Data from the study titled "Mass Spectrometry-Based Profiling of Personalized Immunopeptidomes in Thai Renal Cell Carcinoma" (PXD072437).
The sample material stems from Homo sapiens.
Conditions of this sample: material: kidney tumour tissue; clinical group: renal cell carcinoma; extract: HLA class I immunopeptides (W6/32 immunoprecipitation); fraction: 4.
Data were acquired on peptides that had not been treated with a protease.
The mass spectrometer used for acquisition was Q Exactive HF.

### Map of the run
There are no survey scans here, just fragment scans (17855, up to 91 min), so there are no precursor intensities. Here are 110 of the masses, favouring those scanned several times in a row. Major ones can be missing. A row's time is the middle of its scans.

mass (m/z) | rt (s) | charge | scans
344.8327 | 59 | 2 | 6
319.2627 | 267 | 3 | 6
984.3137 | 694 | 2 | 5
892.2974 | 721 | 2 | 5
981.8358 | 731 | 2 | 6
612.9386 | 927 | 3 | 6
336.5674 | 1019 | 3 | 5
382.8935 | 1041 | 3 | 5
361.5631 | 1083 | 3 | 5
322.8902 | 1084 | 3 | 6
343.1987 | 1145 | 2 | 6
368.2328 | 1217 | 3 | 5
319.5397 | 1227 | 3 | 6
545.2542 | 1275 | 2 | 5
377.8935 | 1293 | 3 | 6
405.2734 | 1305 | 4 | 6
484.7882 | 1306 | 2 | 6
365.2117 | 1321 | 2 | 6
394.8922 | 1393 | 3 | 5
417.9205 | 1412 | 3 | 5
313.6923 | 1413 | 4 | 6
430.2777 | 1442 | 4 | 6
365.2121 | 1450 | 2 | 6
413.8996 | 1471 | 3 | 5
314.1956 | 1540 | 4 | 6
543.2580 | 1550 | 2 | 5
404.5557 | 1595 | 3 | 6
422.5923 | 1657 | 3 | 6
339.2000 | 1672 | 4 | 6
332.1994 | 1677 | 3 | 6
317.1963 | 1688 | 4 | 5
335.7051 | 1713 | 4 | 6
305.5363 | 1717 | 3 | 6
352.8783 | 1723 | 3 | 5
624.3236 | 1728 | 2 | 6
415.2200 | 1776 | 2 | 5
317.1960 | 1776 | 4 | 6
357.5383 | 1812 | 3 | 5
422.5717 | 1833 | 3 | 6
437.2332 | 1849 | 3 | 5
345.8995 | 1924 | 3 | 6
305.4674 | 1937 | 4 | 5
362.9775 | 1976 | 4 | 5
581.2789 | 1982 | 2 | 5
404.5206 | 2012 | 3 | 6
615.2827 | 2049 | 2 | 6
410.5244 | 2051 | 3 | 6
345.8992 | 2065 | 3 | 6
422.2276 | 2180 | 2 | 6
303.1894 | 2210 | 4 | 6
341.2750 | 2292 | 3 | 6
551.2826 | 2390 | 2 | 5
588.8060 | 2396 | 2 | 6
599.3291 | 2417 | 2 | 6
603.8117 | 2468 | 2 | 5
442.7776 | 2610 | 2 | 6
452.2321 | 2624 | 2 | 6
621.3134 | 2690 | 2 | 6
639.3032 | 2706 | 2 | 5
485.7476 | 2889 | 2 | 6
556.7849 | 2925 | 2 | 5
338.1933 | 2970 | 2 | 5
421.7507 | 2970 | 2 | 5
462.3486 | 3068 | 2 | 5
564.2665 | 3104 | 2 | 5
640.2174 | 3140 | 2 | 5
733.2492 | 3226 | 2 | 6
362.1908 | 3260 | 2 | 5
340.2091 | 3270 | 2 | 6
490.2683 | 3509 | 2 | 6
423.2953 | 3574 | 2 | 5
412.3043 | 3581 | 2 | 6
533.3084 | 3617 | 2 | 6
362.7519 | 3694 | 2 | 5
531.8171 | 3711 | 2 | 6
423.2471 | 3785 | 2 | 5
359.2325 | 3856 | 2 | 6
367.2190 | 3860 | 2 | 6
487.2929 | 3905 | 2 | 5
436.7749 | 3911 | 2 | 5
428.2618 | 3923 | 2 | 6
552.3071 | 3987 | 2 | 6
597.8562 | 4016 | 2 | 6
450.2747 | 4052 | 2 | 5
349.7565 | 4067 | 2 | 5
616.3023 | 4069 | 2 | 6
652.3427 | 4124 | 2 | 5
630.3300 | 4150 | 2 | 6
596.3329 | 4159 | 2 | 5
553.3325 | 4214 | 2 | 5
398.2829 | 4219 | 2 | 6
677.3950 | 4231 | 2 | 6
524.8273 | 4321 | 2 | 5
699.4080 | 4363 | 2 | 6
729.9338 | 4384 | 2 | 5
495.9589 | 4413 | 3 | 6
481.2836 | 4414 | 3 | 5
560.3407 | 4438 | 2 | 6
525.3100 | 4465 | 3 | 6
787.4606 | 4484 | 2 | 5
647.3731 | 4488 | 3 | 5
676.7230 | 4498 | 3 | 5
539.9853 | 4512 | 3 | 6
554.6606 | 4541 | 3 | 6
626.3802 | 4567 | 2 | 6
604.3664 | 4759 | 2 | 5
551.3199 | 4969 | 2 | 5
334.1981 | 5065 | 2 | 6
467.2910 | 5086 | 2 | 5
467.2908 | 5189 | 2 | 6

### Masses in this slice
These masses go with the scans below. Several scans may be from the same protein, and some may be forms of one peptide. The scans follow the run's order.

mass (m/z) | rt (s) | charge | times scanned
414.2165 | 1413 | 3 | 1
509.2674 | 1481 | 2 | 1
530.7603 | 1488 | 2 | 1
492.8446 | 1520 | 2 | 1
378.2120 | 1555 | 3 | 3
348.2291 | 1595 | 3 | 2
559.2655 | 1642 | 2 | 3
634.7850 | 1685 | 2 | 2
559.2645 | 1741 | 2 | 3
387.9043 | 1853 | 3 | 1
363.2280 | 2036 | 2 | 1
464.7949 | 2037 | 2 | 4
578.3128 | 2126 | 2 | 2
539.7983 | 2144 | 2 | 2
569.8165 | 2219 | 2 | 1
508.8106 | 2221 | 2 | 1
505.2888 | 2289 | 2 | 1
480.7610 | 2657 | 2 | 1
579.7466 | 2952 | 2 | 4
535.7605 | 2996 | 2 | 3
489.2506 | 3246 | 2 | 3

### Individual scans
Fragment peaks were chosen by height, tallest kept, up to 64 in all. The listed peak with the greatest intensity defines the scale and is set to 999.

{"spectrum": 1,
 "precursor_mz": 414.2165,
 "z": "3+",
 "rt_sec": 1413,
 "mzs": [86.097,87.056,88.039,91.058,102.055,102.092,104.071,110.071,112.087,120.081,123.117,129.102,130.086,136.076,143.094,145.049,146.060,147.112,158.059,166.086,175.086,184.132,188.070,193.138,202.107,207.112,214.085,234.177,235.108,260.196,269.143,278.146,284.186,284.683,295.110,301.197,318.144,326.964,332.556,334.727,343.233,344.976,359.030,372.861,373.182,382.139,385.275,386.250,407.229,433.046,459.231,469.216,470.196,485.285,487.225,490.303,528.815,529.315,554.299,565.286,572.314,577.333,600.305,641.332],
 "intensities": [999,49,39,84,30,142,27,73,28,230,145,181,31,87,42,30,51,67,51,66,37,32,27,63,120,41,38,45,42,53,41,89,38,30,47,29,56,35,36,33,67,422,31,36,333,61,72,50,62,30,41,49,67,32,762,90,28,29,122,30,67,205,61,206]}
Proposed peptide: RTDNISFM[+15.9949]LK (0.99)
Labelled peaks: {"y1": 147.112, "y2": 260.196, "y3": 407.229, "y4": 554.299, "y5": 641.332, "b3": 373.182, "b4": 487.225, "b5": 600.305, "y1-H2O": 129.102, "y1-NH3": 130.086, "y3-CH4SO": 343.233, "y4-CH4SO": 490.303, "y4-NH3++": 269.143, "y5-CH4SO": 577.333, "b4-H2O": 469.216, "b4-NH3": 470.196, "b4-H2O++": 235.108, "a4": 459.231, "a5": 572.314, "internal-FM[+15.9949]": 295.110, "internal-SFM[+15.9949]": 382.139, "imm L/I": 86.097, "imm N": 87.056, "imm D": 88.039, "imm R-NH3": 112.087, "imm F": 120.081}

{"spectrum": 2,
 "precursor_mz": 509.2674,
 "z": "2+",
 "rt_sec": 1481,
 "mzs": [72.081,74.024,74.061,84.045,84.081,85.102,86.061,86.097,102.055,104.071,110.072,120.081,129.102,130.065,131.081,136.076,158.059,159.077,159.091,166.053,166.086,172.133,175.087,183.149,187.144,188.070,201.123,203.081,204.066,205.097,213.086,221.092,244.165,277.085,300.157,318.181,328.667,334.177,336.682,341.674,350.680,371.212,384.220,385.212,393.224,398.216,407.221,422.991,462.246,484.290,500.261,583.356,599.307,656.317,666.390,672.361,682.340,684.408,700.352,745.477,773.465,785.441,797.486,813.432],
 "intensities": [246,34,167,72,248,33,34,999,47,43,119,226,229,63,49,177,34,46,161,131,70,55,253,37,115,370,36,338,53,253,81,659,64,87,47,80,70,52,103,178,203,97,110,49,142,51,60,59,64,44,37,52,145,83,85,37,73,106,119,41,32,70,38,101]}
Proposed peptide: GTFRHTLW (0.99)
Labelled peaks: {"y1": 205.097, "y2": 318.181, "b2": 159.077, "b4": 462.246, "b5": 599.307, "b5++": 300.157, "b6": 700.352, "b6++": 350.680, "b7": 813.432, "b7++": 407.221, "b6-H2O": 682.340, "b6-H2O++": 341.674, "b7-H2O++": 398.216, "a2": 131.081, "a6": 672.361, "a7": 785.441, "p-H2O++": 500.261, "imm T": 74.061, "imm L/I": 86.097, "imm H": 110.072, "imm F": 120.081, "imm W": 159.091}

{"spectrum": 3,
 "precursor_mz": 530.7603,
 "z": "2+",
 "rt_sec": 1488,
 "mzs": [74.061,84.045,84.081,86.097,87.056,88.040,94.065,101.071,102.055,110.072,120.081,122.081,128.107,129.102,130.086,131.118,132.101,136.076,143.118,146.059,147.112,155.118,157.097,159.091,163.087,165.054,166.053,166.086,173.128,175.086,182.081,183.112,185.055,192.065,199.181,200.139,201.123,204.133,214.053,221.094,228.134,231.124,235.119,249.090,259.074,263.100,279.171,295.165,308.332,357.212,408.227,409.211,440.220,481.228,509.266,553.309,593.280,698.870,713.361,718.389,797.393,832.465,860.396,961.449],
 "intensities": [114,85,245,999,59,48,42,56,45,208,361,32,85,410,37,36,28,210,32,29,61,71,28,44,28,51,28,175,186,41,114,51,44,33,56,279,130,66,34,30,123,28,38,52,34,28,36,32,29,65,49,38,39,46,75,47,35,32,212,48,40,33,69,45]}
Proposed peptide: VTM[+15.9949]GFTGFGK (0.99)
Labelled peaks: {"y1": 147.112, "y2": 204.133, "y4": 408.227, "y5": 509.266, "y7": 713.361, "y8": 860.396, "y9": 961.449, "y9++": 481.228, "b2": 201.123, "y1-H2O": 129.102, "y1-NH3": 130.086, "b2-H2O": 183.112, "a2": 173.128, "imm T": 74.061, "imm K-NH3": 84.081, "imm F": 120.081}

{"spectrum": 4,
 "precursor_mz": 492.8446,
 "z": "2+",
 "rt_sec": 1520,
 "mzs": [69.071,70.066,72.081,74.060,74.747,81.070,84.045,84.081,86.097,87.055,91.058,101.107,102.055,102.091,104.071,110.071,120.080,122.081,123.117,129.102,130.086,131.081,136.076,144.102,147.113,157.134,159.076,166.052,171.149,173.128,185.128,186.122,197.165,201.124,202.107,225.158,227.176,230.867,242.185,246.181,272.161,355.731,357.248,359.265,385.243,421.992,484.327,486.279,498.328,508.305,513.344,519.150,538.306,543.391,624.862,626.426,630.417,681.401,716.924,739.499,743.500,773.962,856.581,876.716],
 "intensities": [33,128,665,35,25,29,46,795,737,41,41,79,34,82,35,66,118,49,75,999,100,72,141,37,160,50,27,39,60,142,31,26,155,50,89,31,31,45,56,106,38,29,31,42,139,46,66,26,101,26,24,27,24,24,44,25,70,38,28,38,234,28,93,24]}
Proposed peptide: KILSALIVK (0.99)
Labelled peaks: {"y1": 147.113, "y2": 246.181, "y3": 359.265, "y5": 543.391, "y6": 630.417, "y7": 743.500, "y8": 856.581, "b2": 242.185, "b5": 513.344, "b6": 626.426, "b7": 739.499, "y1-H2O": 129.102, "y1-NH3": 130.086, "b2-NH3": 225.158, "a1": 101.107, "p-NH3++": 484.327, "internal-LSA": 272.161, "internal-ILSA": 385.243, "imm V": 72.081, "imm K-NH3": 84.081, "imm L/I": 86.097}

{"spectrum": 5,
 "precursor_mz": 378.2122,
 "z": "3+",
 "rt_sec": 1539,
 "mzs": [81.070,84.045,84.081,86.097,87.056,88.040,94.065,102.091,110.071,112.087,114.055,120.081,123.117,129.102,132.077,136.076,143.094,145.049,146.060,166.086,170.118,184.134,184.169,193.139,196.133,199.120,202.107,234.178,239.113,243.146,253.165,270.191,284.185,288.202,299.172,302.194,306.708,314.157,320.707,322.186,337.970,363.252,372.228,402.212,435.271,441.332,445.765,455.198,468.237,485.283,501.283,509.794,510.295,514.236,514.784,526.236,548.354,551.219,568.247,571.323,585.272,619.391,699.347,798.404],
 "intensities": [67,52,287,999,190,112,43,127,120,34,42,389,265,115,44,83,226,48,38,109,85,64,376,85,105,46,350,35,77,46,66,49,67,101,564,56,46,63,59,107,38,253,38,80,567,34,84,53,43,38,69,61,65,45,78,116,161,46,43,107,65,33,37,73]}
Proposed peptide: NQRDALIRF (0.99)
Labelled peaks: {"y1": 166.086, "y2": 322.186, "y3": 435.271, "y4": 548.354, "y5": 619.391, "y7++": 445.765, "y8++": 509.794, "b4": 514.236, "b5": 585.272, "y8-NH3++": 501.283, "b5-NH3": 568.247, "a1": 87.056, "imm Q-NH3": 84.045, "imm L/I": 86.097, "imm D": 88.040, "imm R-NH3": 112.087, "imm F": 120.081, "y8++ iso1": 510.295}

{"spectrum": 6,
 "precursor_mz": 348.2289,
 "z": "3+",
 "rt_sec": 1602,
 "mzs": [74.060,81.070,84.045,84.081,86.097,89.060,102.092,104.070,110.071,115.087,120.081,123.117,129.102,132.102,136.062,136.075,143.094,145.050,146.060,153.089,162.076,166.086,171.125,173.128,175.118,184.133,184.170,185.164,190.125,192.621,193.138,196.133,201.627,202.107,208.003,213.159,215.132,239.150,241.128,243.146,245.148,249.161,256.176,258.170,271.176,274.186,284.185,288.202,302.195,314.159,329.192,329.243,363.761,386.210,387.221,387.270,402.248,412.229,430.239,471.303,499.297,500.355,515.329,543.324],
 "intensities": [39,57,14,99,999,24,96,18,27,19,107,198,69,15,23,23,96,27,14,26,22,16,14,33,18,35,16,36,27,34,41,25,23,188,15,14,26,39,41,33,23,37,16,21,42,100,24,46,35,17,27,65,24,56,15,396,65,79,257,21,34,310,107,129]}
Proposed peptide: TRATILVRL (0.99)
Labelled peaks: {"y1": 132.102, "y2": 288.202, "y3": 387.270, "y4": 500.355, "b3": 329.192, "b4": 430.239, "b5": 543.324, "y2-NH3": 271.176, "b2-NH3": 241.128, "b4-H2O": 412.229, "a1": 74.060, "a4": 402.248, "a5": 515.329, "internal-LV-CO": 185.164, "internal-LV": 213.159, "internal-VR": 256.176, "imm L/I": 86.097}

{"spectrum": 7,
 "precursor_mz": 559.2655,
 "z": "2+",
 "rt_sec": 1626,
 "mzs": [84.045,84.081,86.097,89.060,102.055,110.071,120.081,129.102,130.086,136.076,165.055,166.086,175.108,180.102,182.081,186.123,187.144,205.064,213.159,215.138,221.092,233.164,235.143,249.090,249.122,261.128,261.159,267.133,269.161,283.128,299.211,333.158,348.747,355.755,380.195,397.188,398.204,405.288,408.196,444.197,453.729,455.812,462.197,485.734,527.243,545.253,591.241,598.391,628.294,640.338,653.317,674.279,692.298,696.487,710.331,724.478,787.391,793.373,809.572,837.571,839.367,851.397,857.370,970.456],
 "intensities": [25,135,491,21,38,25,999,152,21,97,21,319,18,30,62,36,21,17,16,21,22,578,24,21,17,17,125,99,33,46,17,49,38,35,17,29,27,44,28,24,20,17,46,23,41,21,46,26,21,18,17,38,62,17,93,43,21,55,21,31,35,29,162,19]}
Proposed peptide: FLM[+15.9949]GKEETF (0.99)
Labelled peaks: {"y1": 166.086, "y2": 267.133, "y5": 653.317, "y6": 710.331, "y7": 857.370, "y8": 970.456, "y8++": 485.734, "b2": 261.159, "b3": 408.196, "b7": 851.397, "y2-H2O": 249.122, "y7-CH4SO": 793.373, "y7-H2O": 839.367, "y8-CH4SO++": 453.729, "b7-CH4SO": 787.391, "a2": 233.164, "a3": 380.195, "internal-GK": 186.123, "internal-M[+15.9949]G": 205.064, "internal-LM[+15.9949]": 261.128, "internal-M[+15.9949]GK": 333.158, "internal-M[+15.9949]GKE": 462.197, "imm E-H2O": 84.045, "imm K-NH3": 84.081, "imm L/I": 86.097, "imm E": 102.055, "imm F": 120.081}

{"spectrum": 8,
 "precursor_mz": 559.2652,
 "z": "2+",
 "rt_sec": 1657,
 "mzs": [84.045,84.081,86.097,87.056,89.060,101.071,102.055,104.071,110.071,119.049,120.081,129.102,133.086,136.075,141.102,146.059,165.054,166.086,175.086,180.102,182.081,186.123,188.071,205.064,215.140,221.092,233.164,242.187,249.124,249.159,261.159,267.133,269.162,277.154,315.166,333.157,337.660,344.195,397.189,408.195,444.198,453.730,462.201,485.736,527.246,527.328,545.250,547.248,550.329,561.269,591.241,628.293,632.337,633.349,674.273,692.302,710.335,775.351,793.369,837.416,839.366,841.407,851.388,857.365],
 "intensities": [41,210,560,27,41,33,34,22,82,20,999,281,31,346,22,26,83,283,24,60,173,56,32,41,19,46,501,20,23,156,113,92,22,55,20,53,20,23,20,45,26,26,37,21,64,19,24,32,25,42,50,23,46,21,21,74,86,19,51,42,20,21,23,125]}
Same precursor as scan 7. Shared peaks include scan 7's b2, b3, b7, y1, y2, y6, y7 and y8++.
Proposed peptide: FLM[+15.9949]GKEETF (0.99)
Labelled peaks: {"y1": 166.086, "y2": 267.133, "y6": 710.335, "y7": 857.365, "y8++": 485.736, "b2": 261.159, "b3": 408.195, "b7": 851.388, "y2-H2O": 249.124, "y7-CH4SO": 793.369, "y7-H2O": 839.366, "y8-CH4SO++": 453.730, "b3-CH4SO": 344.195, "a2": 233.164, "internal-GK": 186.123, "internal-M[+15.9949]G": 205.064, "internal-GKE": 315.166, "internal-M[+15.9949]GK": 333.157, "internal-M[+15.9949]GKE": 462.201, "imm E-H2O": 84.045, "imm K-NH3": 84.081, "imm L/I": 86.097, "imm E": 102.055, "imm F": 120.081}

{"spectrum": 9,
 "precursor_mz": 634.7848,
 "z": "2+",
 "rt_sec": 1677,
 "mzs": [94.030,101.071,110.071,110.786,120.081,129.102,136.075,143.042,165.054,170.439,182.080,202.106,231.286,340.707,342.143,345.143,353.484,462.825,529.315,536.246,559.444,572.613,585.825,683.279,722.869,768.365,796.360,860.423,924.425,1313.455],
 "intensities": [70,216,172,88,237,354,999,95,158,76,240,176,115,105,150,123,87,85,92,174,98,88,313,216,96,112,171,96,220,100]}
Proposed peptide: RTYDM[+15.9949]IQYY (0.99)
Labelled peaks: {"y1": 182.080, "y2": 345.143, "b4": 536.246, "b5": 683.279, "b5++": 342.143, "b6": 796.360, "b7": 924.425, "b7-CH4SO": 860.423, "a6": 768.365, "imm Q": 101.071, "imm Y": 136.075}

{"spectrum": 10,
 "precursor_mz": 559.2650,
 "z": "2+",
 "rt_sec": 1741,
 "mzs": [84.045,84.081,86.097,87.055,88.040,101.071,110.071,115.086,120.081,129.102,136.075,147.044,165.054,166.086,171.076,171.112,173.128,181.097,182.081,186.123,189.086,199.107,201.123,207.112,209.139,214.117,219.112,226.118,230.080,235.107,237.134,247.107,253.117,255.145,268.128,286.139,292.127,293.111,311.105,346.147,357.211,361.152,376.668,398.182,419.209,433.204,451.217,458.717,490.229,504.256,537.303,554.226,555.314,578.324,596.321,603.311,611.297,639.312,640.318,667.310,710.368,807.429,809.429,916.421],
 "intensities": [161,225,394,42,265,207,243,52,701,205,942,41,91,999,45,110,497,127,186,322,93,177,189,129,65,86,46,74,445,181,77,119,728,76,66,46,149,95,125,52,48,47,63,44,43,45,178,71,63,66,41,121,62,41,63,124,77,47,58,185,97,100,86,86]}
Proposed peptide: YM[+15.9949]KDLPTSF (0.99)
Labelled peaks: {"y1": 166.086, "y2": 253.117, "y4": 451.217, "y7": 807.429, "b2": 311.105, "b4": 554.226, "b5": 667.310, "b7++": 433.204, "y2-H2O": 235.107, "b2-CH4SO": 247.107, "b4-CH4SO": 490.229, "b5-CH4SO": 603.311, "a5": 639.312, "internal-TS-H2O": 171.076, "internal-PT-CO": 171.112, "internal-PT-H2O": 181.097, "internal-TS": 189.086, "internal-PT": 199.107, "internal-PTS-H2O": 268.128, "internal-PTS": 286.139, "internal-KDL": 357.211, "imm K-NH3": 84.081, "imm L/I": 86.097, "imm D": 88.040, "imm F": 120.081, "imm Y": 136.075}

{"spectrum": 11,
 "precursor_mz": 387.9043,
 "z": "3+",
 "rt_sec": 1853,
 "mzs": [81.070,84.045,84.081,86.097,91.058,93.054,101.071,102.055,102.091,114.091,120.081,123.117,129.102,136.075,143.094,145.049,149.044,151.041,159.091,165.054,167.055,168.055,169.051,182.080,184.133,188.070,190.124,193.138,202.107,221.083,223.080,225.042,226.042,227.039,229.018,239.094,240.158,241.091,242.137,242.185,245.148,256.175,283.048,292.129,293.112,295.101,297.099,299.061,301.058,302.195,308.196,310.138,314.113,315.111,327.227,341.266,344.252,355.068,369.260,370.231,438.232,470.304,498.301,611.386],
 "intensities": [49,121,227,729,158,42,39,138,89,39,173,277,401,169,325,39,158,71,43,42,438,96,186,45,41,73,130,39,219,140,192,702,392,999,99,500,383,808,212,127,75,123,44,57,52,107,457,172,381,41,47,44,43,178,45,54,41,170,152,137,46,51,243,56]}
Proposed peptide: RVLELLKQY (0.99)
Labelled peaks: {"y1": 182.080, "y2": 310.138, "y3": 438.232, "b2": 256.175, "b3": 369.260, "b4": 498.301, "b5": 611.386, "y2-H2O": 292.129, "y2-NH3": 293.112, "a3": 341.266, "a4": 470.304, "imm E-H2O": 84.045, "imm K-NH3": 84.081, "imm L/I": 86.097, "imm Q": 101.071, "imm E": 102.055, "imm Y": 136.075}

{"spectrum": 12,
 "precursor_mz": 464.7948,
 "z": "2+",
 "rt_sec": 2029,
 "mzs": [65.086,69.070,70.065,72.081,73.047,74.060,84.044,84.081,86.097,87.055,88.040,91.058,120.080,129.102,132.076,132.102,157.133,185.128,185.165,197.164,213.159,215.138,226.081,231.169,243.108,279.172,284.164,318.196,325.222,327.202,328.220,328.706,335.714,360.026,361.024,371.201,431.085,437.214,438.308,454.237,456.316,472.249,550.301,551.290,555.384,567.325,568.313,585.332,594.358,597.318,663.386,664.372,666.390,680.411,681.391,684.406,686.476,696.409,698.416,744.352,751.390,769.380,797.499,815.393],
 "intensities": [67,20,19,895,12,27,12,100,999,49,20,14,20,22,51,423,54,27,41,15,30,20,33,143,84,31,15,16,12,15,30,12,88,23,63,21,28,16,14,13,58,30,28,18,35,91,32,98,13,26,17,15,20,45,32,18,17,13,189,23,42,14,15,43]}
Proposed peptide: NQKTILVL (0.95)
Labelled peaks: {"y1": 132.102, "y2": 231.169, "y6": 686.476, "b2": 243.108, "b3": 371.201, "b4": 472.249, "b5": 585.332, "b6": 698.416, "y2-H2O": 213.159, "b2-NH3": 226.081, "b4-H2O": 454.237, "b5-H2O": 567.325, "b5-H2O++": 284.164, "b6-H2O": 680.411, "b6-NH3": 681.391, "a1": 87.055, "internal-TI": 215.138, "internal-TIL": 328.220, "internal-KTIL": 456.316, "imm V": 72.081, "imm T": 74.060, "imm Q-NH3": 84.044, "imm K-NH3": 84.081, "imm L/I": 86.097}

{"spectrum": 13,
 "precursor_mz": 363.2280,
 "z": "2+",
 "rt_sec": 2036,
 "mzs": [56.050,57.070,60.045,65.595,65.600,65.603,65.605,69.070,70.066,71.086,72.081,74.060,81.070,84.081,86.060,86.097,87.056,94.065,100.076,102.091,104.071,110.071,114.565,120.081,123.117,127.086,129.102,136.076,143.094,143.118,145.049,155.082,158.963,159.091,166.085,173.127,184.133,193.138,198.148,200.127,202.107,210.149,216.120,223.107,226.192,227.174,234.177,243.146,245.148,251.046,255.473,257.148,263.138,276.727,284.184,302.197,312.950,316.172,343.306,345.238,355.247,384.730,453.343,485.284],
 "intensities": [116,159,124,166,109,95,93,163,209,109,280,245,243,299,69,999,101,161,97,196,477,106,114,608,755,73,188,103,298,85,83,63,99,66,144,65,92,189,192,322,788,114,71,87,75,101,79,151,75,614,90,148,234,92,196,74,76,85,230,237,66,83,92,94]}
Proposed peptide: no peptide assigned

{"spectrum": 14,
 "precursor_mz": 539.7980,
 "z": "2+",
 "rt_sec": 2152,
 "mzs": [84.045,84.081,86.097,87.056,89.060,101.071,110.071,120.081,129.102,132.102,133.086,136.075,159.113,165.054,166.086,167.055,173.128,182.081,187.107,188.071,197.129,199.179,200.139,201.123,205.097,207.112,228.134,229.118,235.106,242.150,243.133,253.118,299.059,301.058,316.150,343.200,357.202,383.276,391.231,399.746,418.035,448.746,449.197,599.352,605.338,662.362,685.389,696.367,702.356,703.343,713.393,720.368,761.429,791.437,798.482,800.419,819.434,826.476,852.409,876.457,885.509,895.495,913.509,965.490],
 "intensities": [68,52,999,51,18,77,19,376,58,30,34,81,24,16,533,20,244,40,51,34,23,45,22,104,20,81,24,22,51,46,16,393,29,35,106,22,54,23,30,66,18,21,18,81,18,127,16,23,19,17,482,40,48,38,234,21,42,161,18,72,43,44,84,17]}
Proposed peptide: ILRTDNISF (0.99)
Labelled peaks: {"y1": 166.086, "y2": 253.118, "b3": 383.276, "b5": 599.352, "b6": 713.393, "b6++": 357.202, "b7": 826.476, "b8": 913.509, "y2-H2O": 235.106, "b6-NH3": 696.367, "b8-H2O": 895.495, "b8-NH3++": 448.746, "a2": 199.179, "a6": 685.389, "a7": 798.482, "a8": 885.509, "internal-IS-CO": 173.128, "internal-NI-CO": 200.139, "internal-IS": 201.123, "internal-NI": 228.134, "imm L/I": 86.097, "imm N": 87.056, "imm F": 120.081}

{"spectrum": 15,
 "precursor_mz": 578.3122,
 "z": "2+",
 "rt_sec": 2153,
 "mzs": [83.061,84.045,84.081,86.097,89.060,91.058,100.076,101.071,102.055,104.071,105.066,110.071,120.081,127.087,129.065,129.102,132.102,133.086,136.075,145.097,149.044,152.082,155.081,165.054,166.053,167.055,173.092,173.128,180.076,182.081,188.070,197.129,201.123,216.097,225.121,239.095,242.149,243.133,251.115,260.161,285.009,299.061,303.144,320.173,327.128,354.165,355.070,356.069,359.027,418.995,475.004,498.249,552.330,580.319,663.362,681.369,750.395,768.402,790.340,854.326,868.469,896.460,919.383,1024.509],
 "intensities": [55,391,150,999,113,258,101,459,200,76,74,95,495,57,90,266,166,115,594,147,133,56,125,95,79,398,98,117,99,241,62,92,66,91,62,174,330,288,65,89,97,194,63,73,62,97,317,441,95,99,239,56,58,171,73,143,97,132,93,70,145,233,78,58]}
Proposed peptide: YRFLTSQQL (0.99)
Labelled peaks: {"y1": 132.102, "y2": 260.161, "b2": 320.173, "b4": 580.319, "b5": 681.369, "b6": 768.402, "b7": 896.460, "b8": 1024.509, "y2-H2O": 242.149, "y2-NH3": 243.133, "b2-NH3": 303.144, "b5-H2O": 663.362, "b6-H2O": 750.395, "a4": 552.330, "a7": 868.469, "imm Q-NH3": 84.045, "imm L/I": 86.097, "imm Q": 101.071, "imm F": 120.081, "imm Y": 136.075}

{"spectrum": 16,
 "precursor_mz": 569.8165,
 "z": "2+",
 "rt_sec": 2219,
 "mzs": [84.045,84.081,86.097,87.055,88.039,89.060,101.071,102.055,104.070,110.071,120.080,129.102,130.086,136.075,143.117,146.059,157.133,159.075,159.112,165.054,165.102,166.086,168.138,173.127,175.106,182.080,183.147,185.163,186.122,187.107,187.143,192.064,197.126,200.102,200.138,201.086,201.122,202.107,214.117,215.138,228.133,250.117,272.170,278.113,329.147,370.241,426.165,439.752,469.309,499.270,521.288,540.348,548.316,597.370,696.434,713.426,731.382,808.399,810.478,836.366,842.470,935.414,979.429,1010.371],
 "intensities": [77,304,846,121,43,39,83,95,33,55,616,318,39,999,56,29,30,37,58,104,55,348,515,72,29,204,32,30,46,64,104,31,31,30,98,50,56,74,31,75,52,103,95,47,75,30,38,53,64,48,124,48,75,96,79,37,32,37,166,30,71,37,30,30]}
Proposed peptide: KQIVAGVNYF (0.99)
Labelled peaks: {"y1": 166.086, "y2": 329.147, "b3": 370.241, "b4": 469.309, "b5": 540.348, "b6": 597.370, "b7": 696.434, "b8": 810.478, "y3-NH3": 426.165, "internal-VN-CO": 186.122, "internal-VN": 214.117, "internal-VAG": 228.133, "internal-NY-CO": 250.117, "internal-NY": 278.113, "imm Q-NH3": 84.045, "imm K-NH3": 84.081, "imm L/I": 86.097, "imm N": 87.055, "imm Q": 101.071, "imm F": 120.080, "imm Y": 136.075}

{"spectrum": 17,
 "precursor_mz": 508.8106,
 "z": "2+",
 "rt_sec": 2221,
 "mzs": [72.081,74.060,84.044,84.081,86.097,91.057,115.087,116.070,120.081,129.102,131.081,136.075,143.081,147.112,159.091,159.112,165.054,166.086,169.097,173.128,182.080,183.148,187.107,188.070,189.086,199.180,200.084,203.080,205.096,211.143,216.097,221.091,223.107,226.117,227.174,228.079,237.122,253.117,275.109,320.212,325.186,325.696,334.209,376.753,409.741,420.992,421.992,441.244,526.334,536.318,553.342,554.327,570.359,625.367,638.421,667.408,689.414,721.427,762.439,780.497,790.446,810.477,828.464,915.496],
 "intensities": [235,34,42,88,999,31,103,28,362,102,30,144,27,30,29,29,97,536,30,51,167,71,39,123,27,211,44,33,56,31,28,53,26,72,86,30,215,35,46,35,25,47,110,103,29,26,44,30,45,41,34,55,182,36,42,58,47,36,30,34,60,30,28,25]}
Proposed peptide: ILKTNPIAF (0.99)
Labelled peaks: {"y1": 166.086, "y2": 237.122, "y7": 790.446, "b2": 227.174, "b5": 570.359, "b6": 667.408, "b6++": 334.209, "b7": 780.497, "b6-NH3++": 325.696, "a2": 199.180, "internal-PI-CO": 183.148, "internal-PI": 211.143, "internal-TN": 216.097, "internal-NPI": 325.186, "internal-KTNP": 441.244, "imm T": 74.060, "imm K-NH3": 84.081, "imm L/I": 86.097, "imm F": 120.081}

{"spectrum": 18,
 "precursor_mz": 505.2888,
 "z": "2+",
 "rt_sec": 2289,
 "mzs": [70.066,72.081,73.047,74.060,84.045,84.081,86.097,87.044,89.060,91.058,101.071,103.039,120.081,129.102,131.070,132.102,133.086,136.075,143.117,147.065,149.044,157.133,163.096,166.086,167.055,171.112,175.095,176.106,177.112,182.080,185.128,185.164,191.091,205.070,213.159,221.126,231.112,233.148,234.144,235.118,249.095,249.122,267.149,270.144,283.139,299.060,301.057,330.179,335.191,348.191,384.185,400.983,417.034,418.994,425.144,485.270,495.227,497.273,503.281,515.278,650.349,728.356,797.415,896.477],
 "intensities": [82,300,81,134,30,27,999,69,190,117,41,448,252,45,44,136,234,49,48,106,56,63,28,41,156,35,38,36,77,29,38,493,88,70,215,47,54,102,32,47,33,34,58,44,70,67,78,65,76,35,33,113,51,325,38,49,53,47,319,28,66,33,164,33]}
Proposed peptide: IVFFPATSK (0.99)
Labelled peaks: {"y2": 234.144, "y3": 335.191, "y5": 503.281, "y6": 650.349, "y7": 797.415, "y8": 896.477, "b2": 213.159, "y1-H2O": 129.102, "y5-H2O": 485.270, "a2": 185.164, "internal-PAT": 270.144, "imm P": 70.066, "imm V": 72.081, "imm T": 74.060, "imm K-NH3": 84.081, "imm L/I": 86.097, "imm F": 120.081}

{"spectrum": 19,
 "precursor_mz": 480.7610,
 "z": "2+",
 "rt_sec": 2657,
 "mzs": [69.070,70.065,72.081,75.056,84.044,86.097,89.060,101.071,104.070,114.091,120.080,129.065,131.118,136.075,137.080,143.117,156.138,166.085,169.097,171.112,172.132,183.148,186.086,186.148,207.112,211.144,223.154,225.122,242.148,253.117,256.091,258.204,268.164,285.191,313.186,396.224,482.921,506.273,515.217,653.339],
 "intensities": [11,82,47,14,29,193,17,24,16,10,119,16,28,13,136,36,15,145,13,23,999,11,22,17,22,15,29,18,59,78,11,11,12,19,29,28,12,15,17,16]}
Proposed peptide: LQAPLGQSF (0.99)
Labelled peaks: {"y1": 166.085, "y2": 253.117, "b2": 242.148, "b3": 313.186, "b2-NH3": 225.122, "a3": 285.191, "internal-PLG": 268.164, "internal-PLGQ": 396.224, "imm P": 70.065, "imm Q-NH3": 84.044, "imm L/I": 86.097, "imm Q": 101.071, "imm F": 120.080}

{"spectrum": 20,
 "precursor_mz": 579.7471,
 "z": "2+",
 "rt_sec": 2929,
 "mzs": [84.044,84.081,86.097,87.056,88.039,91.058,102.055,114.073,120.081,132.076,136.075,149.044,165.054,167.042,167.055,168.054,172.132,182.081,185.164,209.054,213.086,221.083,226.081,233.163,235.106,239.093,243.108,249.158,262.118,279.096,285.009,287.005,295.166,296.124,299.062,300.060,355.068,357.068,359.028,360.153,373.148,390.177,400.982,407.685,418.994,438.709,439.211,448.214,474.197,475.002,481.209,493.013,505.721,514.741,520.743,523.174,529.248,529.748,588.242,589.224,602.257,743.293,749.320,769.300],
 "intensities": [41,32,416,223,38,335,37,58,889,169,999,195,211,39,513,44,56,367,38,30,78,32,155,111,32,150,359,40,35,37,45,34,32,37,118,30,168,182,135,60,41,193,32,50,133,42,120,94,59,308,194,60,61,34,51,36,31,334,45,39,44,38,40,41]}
Proposed peptide: NQFPDFNNY (0.99)
Labelled peaks: {"y1": 182.081, "y2": 296.124, "y6": 769.300, "b2": 243.108, "b3": 390.177, "b5": 602.257, "b6": 749.320, "y2-NH3": 279.096, "b2-NH3": 226.081, "b3-NH3": 373.148, "a1": 87.056, "internal-FPD": 360.153, "internal-PDFN": 474.197, "internal-PDFNN": 588.242, "imm Q-NH3": 84.044, "imm D": 88.039, "imm F": 120.081, "imm Y": 136.075}

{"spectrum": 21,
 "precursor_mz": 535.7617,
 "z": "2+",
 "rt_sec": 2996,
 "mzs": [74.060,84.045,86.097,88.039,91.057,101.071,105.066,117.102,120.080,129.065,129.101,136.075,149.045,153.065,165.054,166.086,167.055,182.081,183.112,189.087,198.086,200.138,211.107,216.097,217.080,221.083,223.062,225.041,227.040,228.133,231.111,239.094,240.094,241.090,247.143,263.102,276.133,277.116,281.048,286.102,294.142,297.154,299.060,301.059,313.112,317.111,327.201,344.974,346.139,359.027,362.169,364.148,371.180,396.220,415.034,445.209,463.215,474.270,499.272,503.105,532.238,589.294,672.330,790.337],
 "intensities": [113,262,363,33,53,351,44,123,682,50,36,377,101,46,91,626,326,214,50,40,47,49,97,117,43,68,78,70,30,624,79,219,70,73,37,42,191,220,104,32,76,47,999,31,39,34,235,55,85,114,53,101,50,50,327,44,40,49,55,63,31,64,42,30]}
Proposed peptide: VQVFDTSQF (0.99)
Labelled peaks: {"y1": 166.086, "y2": 294.142, "b2": 228.133, "b3": 327.201, "b4": 474.270, "b5": 589.294, "y2-H2O": 276.133, "y2-NH3": 277.116, "y3-NH3": 364.148, "b2-NH3": 211.107, "b6-H2O": 672.330, "a2": 200.138, "internal-VFD": 362.169, "internal-VFDT": 463.215, "imm T": 74.060, "imm Q-NH3": 84.045, "imm D": 88.039, "imm Q": 101.071, "imm F": 120.080}

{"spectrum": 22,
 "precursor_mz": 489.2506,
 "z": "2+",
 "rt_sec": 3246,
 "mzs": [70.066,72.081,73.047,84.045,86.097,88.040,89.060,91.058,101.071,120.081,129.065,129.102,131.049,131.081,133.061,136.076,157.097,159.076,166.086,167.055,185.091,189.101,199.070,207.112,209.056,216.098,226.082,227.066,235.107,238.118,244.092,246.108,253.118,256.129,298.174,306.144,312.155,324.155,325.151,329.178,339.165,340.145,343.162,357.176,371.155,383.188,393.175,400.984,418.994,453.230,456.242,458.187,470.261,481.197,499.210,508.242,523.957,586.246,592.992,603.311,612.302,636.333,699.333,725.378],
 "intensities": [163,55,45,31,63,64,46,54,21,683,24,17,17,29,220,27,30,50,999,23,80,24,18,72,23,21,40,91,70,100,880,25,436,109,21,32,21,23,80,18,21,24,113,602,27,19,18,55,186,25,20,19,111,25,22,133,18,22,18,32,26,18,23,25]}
Proposed peptide: DQILPSASF (0.99)
Labelled peaks: {"y1": 166.086, "y2": 253.118, "y3": 324.155, "y5": 508.242, "b2": 244.092, "b3": 357.176, "b4": 470.261, "b7": 725.378, "y2-H2O": 235.107, "y3-H2O": 306.144, "y4-H2O": 393.175, "y6-H2O": 603.311, "b2-H2O": 226.082, "b2-NH3": 227.066, "b3-H2O": 339.165, "b3-NH3": 340.145, "b4-NH3": 453.230, "b6-H2O": 636.333, "a1": 88.040, "a2": 216.098, "a3": 329.178, "internal-SA-CO": 131.081, "internal-PS-CO": 157.097, "internal-SA": 159.076, "internal-PS": 185.091, "internal-PSA-H2O": 238.118, "internal-SAS": 246.108, "internal-PSA": 256.129, "internal-LPS": 298.174, "internal-PSAS": 343.162, "imm P": 70.066, "imm Q-NH3": 84.045, "imm L/I": 86.097, "imm Q": 101.071, "imm F": 120.081}

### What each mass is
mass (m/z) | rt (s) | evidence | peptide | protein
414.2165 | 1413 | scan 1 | RTDNISFM[+15.9949]LK | JAK1
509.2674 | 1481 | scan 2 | GTFRHTLW | RNF213
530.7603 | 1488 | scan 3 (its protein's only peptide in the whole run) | VTM[+15.9949]GFTGFGK | WDR70 (rests on one peptide)
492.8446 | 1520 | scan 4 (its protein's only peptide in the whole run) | KILSALIVK | MIGA1 (rests on one peptide)
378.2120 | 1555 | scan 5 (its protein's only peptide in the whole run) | NQRDALIRF | MICAL1 (rests on one peptide)
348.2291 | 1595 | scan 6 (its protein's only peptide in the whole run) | TRATILVRL | NOS3 (rests on one peptide)
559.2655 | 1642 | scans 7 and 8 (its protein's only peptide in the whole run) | FLM[+15.9949]GKEETF | SLC38A1 (rests on one peptide)
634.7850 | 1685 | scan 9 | RTYDM[+15.9949]IQYY | PI4KA
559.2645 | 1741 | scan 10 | YM[+15.9949]KDLPTSF | PI4KA
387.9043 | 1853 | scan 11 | RVLELLKQY | SYNE2
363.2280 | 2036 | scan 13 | unassigned | -
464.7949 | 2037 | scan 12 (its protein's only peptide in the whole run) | NQKTILVL | AOC3 (rests on one peptide)
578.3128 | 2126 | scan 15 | YRFLTSQQL | ARFGEF1
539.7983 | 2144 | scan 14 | ILRTDNISF | JAK1
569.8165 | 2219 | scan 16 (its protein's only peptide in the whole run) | KQIVAGVNYF | CST3 (rests on one peptide)
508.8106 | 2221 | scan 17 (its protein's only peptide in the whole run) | ILKTNPIAF | DOP1A (rests on one peptide)
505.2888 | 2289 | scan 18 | IVFFPATSK | ARFGEF1
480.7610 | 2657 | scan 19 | LQAPLGQSF | CD68
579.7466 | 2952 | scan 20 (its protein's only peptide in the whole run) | NQFPDFNNY | TNPO2 (rests on one peptide)
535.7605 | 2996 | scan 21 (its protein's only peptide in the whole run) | VQVFDTSQF | IRF8 (rests on one peptide)
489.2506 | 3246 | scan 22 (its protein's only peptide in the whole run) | DQILPSASF | CNOT6L (rests on one peptide)

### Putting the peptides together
- Scans 1 and 14: 2 peptides of Tyrosine-protein kinase JAK1 (JAK1, P23458). These scans cover residues 530-541 of its 1154 residues.
- Scans 9 and 10: 2 peptides of Phosphatidylinositol 4-kinase alpha (PI4KA, P42356). These scans cover residues 387-395 and 2088-2096 of its 2102 residues.
- Scans 15 and 18: 2 peptides of Brefeldin A-inhibited guanine nucleotide-exchange protein 1 (ARFGEF1, Q9Y6D6). These scans cover residues 1634-1642 and 1671-1679 of its 1849 residues.